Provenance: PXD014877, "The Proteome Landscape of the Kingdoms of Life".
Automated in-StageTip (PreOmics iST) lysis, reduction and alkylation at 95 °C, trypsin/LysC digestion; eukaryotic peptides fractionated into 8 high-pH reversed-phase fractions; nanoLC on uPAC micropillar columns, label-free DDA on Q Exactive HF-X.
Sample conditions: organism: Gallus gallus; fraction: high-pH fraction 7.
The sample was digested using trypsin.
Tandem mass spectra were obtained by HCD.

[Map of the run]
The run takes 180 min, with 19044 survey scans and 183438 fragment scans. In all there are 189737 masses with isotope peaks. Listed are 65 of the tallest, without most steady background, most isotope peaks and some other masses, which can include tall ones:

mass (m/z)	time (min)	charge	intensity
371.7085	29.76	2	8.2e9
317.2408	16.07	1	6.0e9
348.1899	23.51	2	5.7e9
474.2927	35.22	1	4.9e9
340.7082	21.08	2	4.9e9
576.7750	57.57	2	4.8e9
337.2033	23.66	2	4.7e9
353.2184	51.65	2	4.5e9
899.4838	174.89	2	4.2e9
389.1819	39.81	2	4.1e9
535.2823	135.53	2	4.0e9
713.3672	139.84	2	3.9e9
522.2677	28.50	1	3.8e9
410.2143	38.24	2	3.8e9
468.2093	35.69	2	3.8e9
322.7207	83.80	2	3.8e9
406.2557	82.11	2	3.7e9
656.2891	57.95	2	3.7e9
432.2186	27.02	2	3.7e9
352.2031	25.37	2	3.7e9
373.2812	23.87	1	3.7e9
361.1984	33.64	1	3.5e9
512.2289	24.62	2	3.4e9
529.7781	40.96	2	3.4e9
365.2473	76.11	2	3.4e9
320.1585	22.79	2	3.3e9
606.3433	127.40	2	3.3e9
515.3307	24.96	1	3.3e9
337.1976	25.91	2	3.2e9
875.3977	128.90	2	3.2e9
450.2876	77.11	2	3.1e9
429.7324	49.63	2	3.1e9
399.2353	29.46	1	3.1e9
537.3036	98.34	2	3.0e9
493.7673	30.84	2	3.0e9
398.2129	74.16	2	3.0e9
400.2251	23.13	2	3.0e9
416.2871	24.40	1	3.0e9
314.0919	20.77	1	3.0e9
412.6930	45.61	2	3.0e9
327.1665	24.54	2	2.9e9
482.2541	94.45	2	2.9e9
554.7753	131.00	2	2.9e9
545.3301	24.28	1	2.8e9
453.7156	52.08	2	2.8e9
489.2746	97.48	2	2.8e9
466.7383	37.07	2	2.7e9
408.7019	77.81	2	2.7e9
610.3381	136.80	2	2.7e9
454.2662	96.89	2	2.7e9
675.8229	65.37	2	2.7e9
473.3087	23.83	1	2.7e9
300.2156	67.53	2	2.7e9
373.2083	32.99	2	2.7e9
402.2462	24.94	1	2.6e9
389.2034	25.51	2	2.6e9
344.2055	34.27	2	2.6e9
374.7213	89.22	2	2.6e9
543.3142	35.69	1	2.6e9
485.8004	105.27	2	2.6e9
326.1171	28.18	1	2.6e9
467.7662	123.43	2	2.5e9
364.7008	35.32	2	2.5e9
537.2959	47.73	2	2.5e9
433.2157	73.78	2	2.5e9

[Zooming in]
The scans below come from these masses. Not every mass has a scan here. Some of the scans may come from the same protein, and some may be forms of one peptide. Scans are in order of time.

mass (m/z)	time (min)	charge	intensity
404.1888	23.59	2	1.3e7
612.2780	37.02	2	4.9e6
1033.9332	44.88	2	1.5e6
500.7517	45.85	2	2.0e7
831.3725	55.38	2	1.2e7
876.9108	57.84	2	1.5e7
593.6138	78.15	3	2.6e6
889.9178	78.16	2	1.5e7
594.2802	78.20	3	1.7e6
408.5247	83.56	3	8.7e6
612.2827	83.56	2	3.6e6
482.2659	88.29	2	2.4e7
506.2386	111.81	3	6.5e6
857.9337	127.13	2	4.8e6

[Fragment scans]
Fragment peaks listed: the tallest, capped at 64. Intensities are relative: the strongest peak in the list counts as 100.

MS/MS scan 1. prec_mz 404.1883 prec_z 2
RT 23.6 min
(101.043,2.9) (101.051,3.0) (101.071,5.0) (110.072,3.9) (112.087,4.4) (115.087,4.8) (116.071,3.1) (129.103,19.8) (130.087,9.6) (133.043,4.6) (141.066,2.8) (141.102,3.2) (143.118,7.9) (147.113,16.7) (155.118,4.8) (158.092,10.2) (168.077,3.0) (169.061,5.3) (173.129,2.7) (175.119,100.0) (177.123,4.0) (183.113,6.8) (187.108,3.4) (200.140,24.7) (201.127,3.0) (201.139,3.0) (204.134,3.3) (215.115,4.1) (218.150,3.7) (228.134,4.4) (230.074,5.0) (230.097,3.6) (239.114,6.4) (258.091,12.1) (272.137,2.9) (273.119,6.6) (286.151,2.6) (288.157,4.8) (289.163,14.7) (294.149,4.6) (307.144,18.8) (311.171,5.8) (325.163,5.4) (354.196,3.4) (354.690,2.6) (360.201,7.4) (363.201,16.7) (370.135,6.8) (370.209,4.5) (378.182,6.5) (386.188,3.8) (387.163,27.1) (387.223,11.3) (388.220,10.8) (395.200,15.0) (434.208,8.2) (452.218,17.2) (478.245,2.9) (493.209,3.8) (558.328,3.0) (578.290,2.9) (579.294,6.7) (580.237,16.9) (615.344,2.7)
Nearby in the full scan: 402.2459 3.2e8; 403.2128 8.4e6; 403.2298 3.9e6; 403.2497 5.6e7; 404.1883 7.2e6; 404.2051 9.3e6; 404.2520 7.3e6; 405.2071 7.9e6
Fragment annotation: 129.10: y1-H2O; 130.09: y1-NH3; 133.04: Imm-C(cam); 147.11: y1; 200.14: a2; 228.13: b2; 307.14: y2; 378.18: y3; 493.21: y4; 580.24: y5
Top hit: NLSDAC[+57.0215]K, 0.85; else something unlisted, 0.15

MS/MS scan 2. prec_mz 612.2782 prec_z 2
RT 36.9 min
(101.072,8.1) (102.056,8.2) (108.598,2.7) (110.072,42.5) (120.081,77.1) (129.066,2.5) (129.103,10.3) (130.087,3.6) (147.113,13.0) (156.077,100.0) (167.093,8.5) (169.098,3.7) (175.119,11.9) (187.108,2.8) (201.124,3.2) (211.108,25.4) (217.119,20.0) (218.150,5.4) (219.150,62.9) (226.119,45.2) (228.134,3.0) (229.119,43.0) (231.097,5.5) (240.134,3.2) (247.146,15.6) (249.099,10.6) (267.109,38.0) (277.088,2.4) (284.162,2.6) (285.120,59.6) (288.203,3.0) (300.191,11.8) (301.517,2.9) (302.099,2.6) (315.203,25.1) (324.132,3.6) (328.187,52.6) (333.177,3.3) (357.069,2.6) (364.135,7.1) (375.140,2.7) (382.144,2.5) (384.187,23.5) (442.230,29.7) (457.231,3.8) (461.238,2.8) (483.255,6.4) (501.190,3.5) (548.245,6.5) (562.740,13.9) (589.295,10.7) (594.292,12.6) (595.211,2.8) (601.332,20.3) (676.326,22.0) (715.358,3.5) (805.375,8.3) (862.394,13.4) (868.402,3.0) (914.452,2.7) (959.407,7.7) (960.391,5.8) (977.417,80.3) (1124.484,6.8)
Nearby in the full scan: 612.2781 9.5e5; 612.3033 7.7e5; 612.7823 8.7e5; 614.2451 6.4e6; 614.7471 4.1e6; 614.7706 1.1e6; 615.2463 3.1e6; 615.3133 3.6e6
Fragment annotation: 101.07: Imm-Q; 102.06: Imm-E; 120.08: Imm-F; 129.10: y1-H2O; 130.09: y1-NH3; 147.11: y1; 201.12: y2-NH3; 218.15: y2; 219.15: a2; 247.15: b2; 302.10: int. N[+0.9840]GE; 333.18: y3; 461.24: y4; 548.25: b5; 562.74: y11^2+; 589.30: y6; 676.33: y7; 805.38: y8; 862.39: y9; 959.41: y10-H2O; 960.39: y10-NH3; 977.42: y10; 1124.48: y11
Top hit: VFN[+0.9840]GESGAQDAK, 0.99

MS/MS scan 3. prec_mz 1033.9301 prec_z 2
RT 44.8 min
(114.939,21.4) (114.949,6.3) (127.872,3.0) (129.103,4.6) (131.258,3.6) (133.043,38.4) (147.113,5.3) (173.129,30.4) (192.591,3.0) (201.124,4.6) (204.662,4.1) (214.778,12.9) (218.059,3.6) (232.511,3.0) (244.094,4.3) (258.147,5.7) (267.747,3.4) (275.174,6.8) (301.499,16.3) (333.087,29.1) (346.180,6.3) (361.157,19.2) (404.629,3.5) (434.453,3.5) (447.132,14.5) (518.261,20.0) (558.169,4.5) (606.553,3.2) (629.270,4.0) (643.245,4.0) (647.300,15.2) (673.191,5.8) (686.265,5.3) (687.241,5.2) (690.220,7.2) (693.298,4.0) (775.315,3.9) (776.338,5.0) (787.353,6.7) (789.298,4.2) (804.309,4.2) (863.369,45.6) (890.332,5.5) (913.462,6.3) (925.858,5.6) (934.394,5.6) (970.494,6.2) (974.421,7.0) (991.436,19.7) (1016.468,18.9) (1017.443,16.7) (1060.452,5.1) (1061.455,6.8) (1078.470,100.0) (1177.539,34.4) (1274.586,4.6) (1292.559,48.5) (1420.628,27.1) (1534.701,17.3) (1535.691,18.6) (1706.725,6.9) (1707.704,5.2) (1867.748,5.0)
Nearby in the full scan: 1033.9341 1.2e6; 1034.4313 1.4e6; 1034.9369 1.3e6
Fragment annotation: 129.10: y1-H2O; 133.04: Imm-C(cam); 147.11: y1; 173.13: a2; 201.12: b2; 218.06: int. C[+57.0215]G; 244.09: int. EN; 258.15: y2-NH3; 275.17: y2; 333.09: int. C[+57.0215]GD; 361.16: b3; 447.13: int. C[+57.0215]GDN; 518.26: y4; 647.30: y5; 686.27: b7-H2O; 687.24: b7-NH3; 775.32: b8; 776.34: y6; 863.37: y7; 890.33: b9; 974.42: y8-NH3; 991.44: y8; 1060.45: y9-H2O; 1061.46: y9-NH3; 1078.47: y9; 1177.54: y10; 1292.56: y11; 1420.63: y13; 1706.73: y16
Top hit: SIC[+57.0215]GDNGADVSQSEENEQK, 0.99

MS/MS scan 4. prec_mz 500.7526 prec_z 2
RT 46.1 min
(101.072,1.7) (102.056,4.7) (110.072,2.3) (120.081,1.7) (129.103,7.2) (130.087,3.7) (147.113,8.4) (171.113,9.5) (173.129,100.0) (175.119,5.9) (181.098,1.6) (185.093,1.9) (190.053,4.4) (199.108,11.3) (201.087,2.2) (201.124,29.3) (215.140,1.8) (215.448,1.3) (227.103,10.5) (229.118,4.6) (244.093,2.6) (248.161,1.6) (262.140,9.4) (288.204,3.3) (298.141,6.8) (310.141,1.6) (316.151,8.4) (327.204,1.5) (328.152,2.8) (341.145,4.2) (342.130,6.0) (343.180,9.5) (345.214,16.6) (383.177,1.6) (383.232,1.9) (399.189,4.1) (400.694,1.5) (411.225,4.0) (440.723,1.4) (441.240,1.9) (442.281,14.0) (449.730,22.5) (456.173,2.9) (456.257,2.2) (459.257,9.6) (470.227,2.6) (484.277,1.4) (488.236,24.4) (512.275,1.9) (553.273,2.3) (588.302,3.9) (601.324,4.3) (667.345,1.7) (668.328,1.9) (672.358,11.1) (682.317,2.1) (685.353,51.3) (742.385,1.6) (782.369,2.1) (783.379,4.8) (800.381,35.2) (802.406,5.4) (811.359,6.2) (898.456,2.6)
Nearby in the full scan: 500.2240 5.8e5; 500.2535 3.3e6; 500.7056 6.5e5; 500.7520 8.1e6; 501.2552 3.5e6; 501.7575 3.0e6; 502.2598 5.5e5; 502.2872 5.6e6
Fragment annotation: 102.06: Imm-E; 129.10: y1-H2O; 130.09: y1-NH3; 147.11: y1; 171.11: a2; 181.10: b2-H2O; 199.11: b2; 262.14: y2; 298.14: int. PEA; 310.14: b3-H2O; 328.15: b3; 342.13: int. PED; 399.19: b4; 411.23: int. PEAL; 440.72: y8-H2O^2+; 449.73: y8^2+; 470.23: y4-H2O; 484.28: a5; 488.24: y4; 512.28: b5; 601.32: y5; 672.36: y6; 898.46: y8
Top hit: TPEALPEDK selected as M+1, 0.99

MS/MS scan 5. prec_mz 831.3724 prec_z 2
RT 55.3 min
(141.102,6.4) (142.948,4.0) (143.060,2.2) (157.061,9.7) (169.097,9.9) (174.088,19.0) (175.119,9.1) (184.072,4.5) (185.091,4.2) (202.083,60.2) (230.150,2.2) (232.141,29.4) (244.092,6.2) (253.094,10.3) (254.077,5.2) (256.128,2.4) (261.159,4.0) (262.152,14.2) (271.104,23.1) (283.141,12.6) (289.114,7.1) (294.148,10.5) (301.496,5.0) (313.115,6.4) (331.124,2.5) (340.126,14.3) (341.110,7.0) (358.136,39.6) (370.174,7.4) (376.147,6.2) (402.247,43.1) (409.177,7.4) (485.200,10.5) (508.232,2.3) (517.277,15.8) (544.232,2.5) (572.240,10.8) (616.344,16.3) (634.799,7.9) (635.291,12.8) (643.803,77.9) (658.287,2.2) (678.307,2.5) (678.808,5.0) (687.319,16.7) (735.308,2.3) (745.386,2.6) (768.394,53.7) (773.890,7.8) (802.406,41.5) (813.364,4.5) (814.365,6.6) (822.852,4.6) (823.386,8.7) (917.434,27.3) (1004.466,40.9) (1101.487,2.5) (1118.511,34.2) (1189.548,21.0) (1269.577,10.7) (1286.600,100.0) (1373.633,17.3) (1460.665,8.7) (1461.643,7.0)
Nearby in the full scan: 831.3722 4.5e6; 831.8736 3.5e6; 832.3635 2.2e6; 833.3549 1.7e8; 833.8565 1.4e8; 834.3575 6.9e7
Fragment annotation: 141.10: int. PA-CO; 169.10: int. PA; 174.09: a2; 175.12: y1; 184.07: b2-H2O; 185.09: int. SP; 202.08: b2; 232.14: y2; 256.13: int. SPA; 271.10: b3-H2O; 283.14: int. PAN; 289.11: b3; 358.14: b4-H2O; 370.17: int. SPAN; 376.15: b4; 402.25: y4; 485.20: int. PANSD; 517.28: y5; 544.23: b6; 616.34: y6; 634.80: y13-H2O^2+; 635.29: y13-NH3^2+; 643.80: y13^2+; 658.29: b7; 678.81: y14-NH3^2+; 687.32: y14^2+; 745.39: y7; 802.41: y8; 917.43: y9; 1004.47: y10; 1101.49: y11-NH3; 1118.51: y11; 1189.55: y12; 1269.58: y13-NH3; 1286.60: y13; 1373.63: y14; 1460.67: y15
Top hit: NSSSPANSDGEVDGIGR, 0.99

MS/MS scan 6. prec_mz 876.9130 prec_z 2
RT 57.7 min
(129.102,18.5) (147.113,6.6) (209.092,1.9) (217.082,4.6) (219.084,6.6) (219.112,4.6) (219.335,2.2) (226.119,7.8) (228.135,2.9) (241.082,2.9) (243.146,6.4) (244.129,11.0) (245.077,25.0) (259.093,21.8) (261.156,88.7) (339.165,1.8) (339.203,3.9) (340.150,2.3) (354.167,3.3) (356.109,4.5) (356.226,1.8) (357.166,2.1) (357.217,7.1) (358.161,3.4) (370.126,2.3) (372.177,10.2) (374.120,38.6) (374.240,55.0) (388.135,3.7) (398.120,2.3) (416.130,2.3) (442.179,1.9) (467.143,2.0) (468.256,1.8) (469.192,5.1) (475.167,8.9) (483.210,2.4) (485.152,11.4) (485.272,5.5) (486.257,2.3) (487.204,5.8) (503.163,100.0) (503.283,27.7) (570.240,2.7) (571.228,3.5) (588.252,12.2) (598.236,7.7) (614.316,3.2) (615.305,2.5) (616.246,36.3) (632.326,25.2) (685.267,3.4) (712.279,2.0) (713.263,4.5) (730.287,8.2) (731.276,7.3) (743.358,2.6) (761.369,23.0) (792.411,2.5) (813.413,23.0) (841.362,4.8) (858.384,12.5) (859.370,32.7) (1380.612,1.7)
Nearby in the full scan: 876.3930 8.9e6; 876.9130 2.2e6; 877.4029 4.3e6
Fragment annotation: 129.10: y1-H2O; 147.11: y1; 792.41: y7; 1380.61: y12
Top hit: LSATDDTQESSQLETK, 0.60; else EDLDLIYEELEENK selected as M+1, 0.15; else something unlisted, 0.25
More than one sequence is compatible with the scan.

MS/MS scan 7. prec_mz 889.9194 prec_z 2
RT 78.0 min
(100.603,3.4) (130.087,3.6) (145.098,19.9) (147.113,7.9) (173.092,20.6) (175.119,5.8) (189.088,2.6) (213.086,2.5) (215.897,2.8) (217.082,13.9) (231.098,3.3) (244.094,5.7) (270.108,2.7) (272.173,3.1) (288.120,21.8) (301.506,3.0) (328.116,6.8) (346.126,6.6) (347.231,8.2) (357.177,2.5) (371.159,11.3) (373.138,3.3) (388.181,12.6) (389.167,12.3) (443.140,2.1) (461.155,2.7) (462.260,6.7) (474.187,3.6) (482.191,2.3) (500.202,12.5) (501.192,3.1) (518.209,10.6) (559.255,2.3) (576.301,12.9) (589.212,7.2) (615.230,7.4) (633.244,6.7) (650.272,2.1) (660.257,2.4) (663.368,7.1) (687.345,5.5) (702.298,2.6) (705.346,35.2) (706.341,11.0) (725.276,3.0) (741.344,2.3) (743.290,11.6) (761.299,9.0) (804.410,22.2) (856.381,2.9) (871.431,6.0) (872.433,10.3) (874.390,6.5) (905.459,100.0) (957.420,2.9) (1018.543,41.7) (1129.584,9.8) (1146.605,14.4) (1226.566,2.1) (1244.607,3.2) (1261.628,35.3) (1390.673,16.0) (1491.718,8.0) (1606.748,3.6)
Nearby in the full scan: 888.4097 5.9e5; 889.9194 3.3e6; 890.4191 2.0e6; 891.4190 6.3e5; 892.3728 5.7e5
Fragment annotation: 130.09: y1-NH3; 145.10: a2; 147.11: y1; 173.09: b2; 189.09: int. DT-CO; 213.09: int. TE-H2O; 217.08: int. DT; 231.10: int. TE; 244.09: int. DQ; 270.11: b3-H2O; 288.12: b3; 328.12: int. DTE-H2O; 346.13: int. DTE; 347.23: y3; 357.18: int. DQI; 371.16: b4-H2O; 373.14: int. EDQ; 389.17: b4; 461.16: int. DTED; 462.26: y4; 474.19: int. TEDQ; 500.20: b5-H2O; 518.21: b5; 576.30: y5; 615.23: b6-H2O; 633.24: b6; 705.35: y6; 743.29: b7-H2O; 761.30: b7; 804.41: y7; 856.38: b8-H2O; 874.39: b8; 905.46: y8; 957.42: b9-H2O; 1018.54: y9; 1129.58: y10-NH3; 1146.61: y10; 1244.61: y11-NH3; 1261.63: y11; 1390.67: y12; 1491.72: y13; 1606.75: y14
Top hit: TADTEDQITVENDSIK, 0.99

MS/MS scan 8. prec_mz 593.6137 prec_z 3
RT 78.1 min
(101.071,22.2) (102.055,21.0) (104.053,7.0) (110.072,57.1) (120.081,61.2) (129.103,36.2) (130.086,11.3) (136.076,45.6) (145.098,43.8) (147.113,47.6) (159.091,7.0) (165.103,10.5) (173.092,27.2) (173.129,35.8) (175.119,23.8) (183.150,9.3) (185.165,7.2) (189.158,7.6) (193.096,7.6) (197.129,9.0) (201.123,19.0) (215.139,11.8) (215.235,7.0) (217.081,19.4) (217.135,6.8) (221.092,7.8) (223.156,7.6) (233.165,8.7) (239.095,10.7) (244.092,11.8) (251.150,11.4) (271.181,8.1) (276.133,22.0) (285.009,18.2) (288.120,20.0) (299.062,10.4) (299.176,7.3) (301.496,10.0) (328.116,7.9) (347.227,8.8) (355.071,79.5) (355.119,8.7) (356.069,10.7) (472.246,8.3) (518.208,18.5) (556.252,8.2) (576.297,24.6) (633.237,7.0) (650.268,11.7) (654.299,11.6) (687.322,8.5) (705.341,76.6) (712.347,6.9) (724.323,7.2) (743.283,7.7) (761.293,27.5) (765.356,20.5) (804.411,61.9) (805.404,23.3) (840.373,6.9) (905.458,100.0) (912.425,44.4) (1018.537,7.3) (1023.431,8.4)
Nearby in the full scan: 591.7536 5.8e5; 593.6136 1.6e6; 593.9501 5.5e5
Same neutral mass as scan 7, at another charge and at about the same time. The peaks in common include scan 7's b7, y1, y3, y5, y6, y7, y8 and y9.
Fragment annotation: 101.07: Imm-Q; 102.06: Imm-E; 129.10: y1-H2O; 130.09: y1-NH3; 145.10: a2; 147.11: y1; 173.09: b2; 288.12: b3; 347.23: y3; 518.21: b5; 576.30: y5; 633.24: b6; 687.32: y6-H2O; 705.34: y6; 743.28: b7-H2O; 761.29: b7; 804.41: y7; 905.46: y8; 1018.54: y9
Top hit: TADTEDQITVENDSIK, 0.99

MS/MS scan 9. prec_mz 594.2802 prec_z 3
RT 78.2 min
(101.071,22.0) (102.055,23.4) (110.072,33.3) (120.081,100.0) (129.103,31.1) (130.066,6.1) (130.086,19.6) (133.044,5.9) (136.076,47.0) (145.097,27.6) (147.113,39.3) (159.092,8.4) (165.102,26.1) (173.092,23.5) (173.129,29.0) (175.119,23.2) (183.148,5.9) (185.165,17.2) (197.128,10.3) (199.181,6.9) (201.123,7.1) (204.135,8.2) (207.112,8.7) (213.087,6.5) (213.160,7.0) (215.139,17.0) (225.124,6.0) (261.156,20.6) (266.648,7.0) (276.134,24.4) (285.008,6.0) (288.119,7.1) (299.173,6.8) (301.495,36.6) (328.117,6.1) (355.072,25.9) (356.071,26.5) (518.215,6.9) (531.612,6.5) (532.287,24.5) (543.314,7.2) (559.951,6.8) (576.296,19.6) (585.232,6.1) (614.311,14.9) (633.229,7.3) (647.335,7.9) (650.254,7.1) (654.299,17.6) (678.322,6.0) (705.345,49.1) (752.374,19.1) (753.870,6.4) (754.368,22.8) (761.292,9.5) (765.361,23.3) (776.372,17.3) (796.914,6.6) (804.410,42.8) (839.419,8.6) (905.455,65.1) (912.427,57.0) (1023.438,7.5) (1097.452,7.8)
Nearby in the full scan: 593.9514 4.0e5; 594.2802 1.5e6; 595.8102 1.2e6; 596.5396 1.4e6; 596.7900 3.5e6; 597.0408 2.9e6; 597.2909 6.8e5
Fragment annotation: 101.07: Imm-Q; 102.06: Imm-E; 129.10: y1-H2O; 130.09: y1-NH3; 145.10: a2; 147.11: y1; 173.09: b2; 288.12: b3; 518.22: b5; 576.30: y5; 633.23: b6; 705.35: y6; 761.29: b7; 804.41: y7; 905.46: y8
Top hit: TADTEDQITVENDSIK selected as M+2, 0.90

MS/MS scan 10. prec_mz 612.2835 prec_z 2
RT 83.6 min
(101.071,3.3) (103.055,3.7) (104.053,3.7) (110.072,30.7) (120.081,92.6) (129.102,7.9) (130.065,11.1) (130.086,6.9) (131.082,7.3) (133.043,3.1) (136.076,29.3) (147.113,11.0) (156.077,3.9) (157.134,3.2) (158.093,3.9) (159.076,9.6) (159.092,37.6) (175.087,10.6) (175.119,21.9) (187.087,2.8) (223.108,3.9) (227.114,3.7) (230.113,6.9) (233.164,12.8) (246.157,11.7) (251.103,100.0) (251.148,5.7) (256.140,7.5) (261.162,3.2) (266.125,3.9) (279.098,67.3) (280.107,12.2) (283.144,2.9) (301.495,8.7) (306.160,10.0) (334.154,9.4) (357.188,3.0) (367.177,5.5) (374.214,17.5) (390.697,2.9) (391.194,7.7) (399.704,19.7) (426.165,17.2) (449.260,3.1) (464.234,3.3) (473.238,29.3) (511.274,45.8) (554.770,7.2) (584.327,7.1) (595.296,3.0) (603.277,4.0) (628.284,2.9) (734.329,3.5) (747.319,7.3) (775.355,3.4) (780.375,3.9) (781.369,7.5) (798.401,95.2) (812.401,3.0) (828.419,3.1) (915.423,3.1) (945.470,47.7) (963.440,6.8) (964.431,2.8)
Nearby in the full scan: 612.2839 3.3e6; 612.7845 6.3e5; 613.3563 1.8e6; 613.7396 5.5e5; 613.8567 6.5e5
Fragment annotation: 101.07: Imm-Q; 110.07: Imm-H; 120.08: Imm-F; 136.08: Imm-Y; 158.09: y1-NH3; 159.09: Imm-W; 175.12: y1; 246.16: y2; 251.10: a2; 256.14: y4^2+; 266.13: int. HQ; 279.10: b2; 306.16: int. FW-CO; 334.15: int. FW; 357.19: y3-NH3; 374.21: y3; 390.70: y6-H2O^2+; 391.19: y6-NH3^2+; 399.70: y6^2+; 426.17: b3; 464.23: y7-H2O^2+; 473.24: y7^2+; 511.27: y4; 554.77: y8^2+; 595.30: y5-NH3; 603.28: p-H2O^2+; 781.37: y6-NH3; 798.40: y6; 945.47: y7
Top hit: DYFWTHQAR, 0.99

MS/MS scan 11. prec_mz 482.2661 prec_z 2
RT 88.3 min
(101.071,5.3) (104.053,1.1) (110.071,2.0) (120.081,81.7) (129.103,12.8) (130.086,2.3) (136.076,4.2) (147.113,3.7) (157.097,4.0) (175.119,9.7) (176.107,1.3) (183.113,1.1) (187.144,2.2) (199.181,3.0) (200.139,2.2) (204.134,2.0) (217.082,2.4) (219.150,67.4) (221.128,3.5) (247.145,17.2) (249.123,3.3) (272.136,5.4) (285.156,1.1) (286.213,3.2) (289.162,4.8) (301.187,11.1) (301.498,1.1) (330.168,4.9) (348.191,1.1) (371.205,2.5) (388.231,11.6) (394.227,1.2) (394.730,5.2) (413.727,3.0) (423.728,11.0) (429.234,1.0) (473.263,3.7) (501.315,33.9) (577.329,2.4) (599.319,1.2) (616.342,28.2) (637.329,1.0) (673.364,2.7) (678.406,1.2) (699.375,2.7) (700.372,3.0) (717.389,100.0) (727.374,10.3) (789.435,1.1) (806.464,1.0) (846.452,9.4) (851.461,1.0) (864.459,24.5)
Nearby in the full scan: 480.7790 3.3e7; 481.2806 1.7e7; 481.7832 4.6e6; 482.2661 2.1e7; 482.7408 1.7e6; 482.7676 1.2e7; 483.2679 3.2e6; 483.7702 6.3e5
Fragment annotation: 120.08: Imm-F; 175.12: y1; 217.08: int. TD; 219.15: a2; 221.13: int. FT-CO; 247.15: b2; 249.12: int. FT; 272.14: y2-NH3; 289.16: y2; 330.17: int. TDL; 348.19: b3; 371.21: y3-NH3; 388.23: y3; 423.73: y7-H2O^2+; 429.23: int. TDLV; 473.26: p-H2O^2+; 501.32: y4; 599.32: y5-NH3; 616.34: y5; 699.38: y6-H2O; 717.39: y6; 846.45: y7-H2O; 864.46: y7
Top hit: VFTDLVNR, 0.99

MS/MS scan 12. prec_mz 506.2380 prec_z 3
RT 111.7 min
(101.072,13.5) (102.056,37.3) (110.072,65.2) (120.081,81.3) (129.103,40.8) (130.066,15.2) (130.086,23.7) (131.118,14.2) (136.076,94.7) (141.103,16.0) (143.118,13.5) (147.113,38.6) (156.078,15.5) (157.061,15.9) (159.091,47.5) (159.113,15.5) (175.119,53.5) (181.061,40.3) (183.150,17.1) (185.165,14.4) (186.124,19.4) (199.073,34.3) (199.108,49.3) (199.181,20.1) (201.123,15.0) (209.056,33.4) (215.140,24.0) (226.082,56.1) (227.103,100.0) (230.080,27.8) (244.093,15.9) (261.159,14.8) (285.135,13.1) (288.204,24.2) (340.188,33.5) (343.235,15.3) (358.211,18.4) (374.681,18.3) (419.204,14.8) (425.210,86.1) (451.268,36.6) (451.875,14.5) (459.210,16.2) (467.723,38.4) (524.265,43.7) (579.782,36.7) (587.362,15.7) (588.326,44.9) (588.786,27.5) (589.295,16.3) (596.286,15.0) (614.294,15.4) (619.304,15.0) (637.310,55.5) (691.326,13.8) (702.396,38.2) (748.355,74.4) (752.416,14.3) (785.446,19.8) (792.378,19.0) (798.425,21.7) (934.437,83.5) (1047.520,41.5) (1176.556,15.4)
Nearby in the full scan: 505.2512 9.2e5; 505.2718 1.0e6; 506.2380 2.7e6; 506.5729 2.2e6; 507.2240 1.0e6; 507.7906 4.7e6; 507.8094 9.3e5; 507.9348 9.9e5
Fragment annotation: 102.06: a1; 110.07: Imm-H; 136.08: Imm-Y; 159.09: Imm-W; 175.12: y1; 199.11: int. PE-CO; 226.08: b2-H2O; 227.10: int. PE; 244.09: b2; 288.20: y2; 340.19: int. PEI; 374.68: y5^2+; 425.21: y9^3+; 451.27: y3; 459.21: y6-NH3^2+; 467.72: y6^2+; 524.27: y7^2+; 579.78: y8-H2O^2+; 588.33: y4; 588.79: y8^2+; 637.31: y9^2+; 748.36: y5; 934.44: y6; 1047.52: y7; 1176.56: y8
Top hit: ENPEIWC[+57.0215]HYLR, 0.99

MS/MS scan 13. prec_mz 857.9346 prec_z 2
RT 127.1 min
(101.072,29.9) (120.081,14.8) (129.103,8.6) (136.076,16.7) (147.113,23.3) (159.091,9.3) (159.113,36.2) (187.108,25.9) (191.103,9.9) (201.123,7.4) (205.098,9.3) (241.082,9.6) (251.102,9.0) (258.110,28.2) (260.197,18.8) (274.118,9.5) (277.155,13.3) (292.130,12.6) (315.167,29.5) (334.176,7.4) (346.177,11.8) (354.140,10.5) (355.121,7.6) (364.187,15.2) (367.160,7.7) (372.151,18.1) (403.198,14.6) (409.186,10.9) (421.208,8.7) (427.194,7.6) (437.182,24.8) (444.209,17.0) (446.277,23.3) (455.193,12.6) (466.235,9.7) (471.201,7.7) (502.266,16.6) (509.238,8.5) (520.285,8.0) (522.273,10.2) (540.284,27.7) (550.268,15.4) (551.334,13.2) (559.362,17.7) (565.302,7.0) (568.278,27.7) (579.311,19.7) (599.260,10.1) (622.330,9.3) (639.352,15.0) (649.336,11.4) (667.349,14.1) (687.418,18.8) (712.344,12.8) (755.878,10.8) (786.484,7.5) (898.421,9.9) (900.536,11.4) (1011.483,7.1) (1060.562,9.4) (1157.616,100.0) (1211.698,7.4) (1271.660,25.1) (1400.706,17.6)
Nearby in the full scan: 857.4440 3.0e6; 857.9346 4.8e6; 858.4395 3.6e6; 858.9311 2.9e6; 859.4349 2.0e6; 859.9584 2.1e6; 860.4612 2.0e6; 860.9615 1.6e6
Fragment annotation: 101.07: Imm-Q; 129.10: y1-H2O; 147.11: y1; 159.09: Imm-W; 159.11: a2; 187.11: b2; 258.11: int. QE; 260.20: y2; 315.17: b3; 354.14: int. QEN-H2O; 372.15: int. QEN; 444.21: b4; 446.28: y3; 471.20: int. PC[+57.0215]NV; 522.27: y8-NH3^2+; 559.36: y4; 579.31: y9^2+; 599.26: int. PC[+57.0215]NVQ; 687.42: y5; 712.34: int. PC[+57.0215]NVQL; 755.88: y12-H2O^2+; 786.48: y6; 900.54: y7; 1060.56: y8; 1157.62: y9; 1271.66: y10; 1400.71: y11
Top hit: SVQENPC[+57.0215]NVQLWIK, 0.99

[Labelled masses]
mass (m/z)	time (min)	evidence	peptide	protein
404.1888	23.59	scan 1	NLSDAC[+57.0215]K	WHSC1 (or a close relative)
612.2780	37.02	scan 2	VFN[+0.9840]GESGAQDAK	WHSC1
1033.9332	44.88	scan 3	SIC[+57.0215]GDNGADVSQSEENEQK	WHSC1
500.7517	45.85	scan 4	TPEALPEDK selected as M+1	ZFC3H1
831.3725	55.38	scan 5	NSSSPANSDGEVDGIGR	ZFC3H1
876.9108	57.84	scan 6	LSATDDTQESSQLETK (uncertain)	WHSC1, if the peptide is right
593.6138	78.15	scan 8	TADTEDQITVENDSIK	ZFC3H1
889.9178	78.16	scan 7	TADTEDQITVENDSIK	ZFC3H1
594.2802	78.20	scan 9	TADTEDQITVENDSIK selected as M+2	ZFC3H1
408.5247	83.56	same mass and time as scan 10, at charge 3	DYFWTHQAR	WHSC1
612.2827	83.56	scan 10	DYFWTHQAR	WHSC1
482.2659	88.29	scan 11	VFTDLVNR	ZFC3H1
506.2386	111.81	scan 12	ENPEIWC[+57.0215]HYLR	ZFC3H1
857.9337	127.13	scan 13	SVQENPC[+57.0215]NVQLWIK	ZFC3H1

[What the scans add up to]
- Scans 1, 2, 3 and 10: 4 peptides of Histone-lysine N-methyltransferase NSD2 (WHSC1, A0A8V0Z049). These scans cover residues 86-97, 142-160, 620-626 and 958-966 of its 1395 residues. 1 of the peptides could also come from a close relative. Scan 6 may belong here too.
- Scans 4, 5, 7, 8, 9, 11, 12 and 13: 6 peptides of Zinc finger C3H1-type containing (ZFC3H1, A0A8V0YAQ2). These scans cover residues 259-274, 761-769, 796-812, 1347-1360, 1393-1403 and 1803-1810 of its 1984 residues.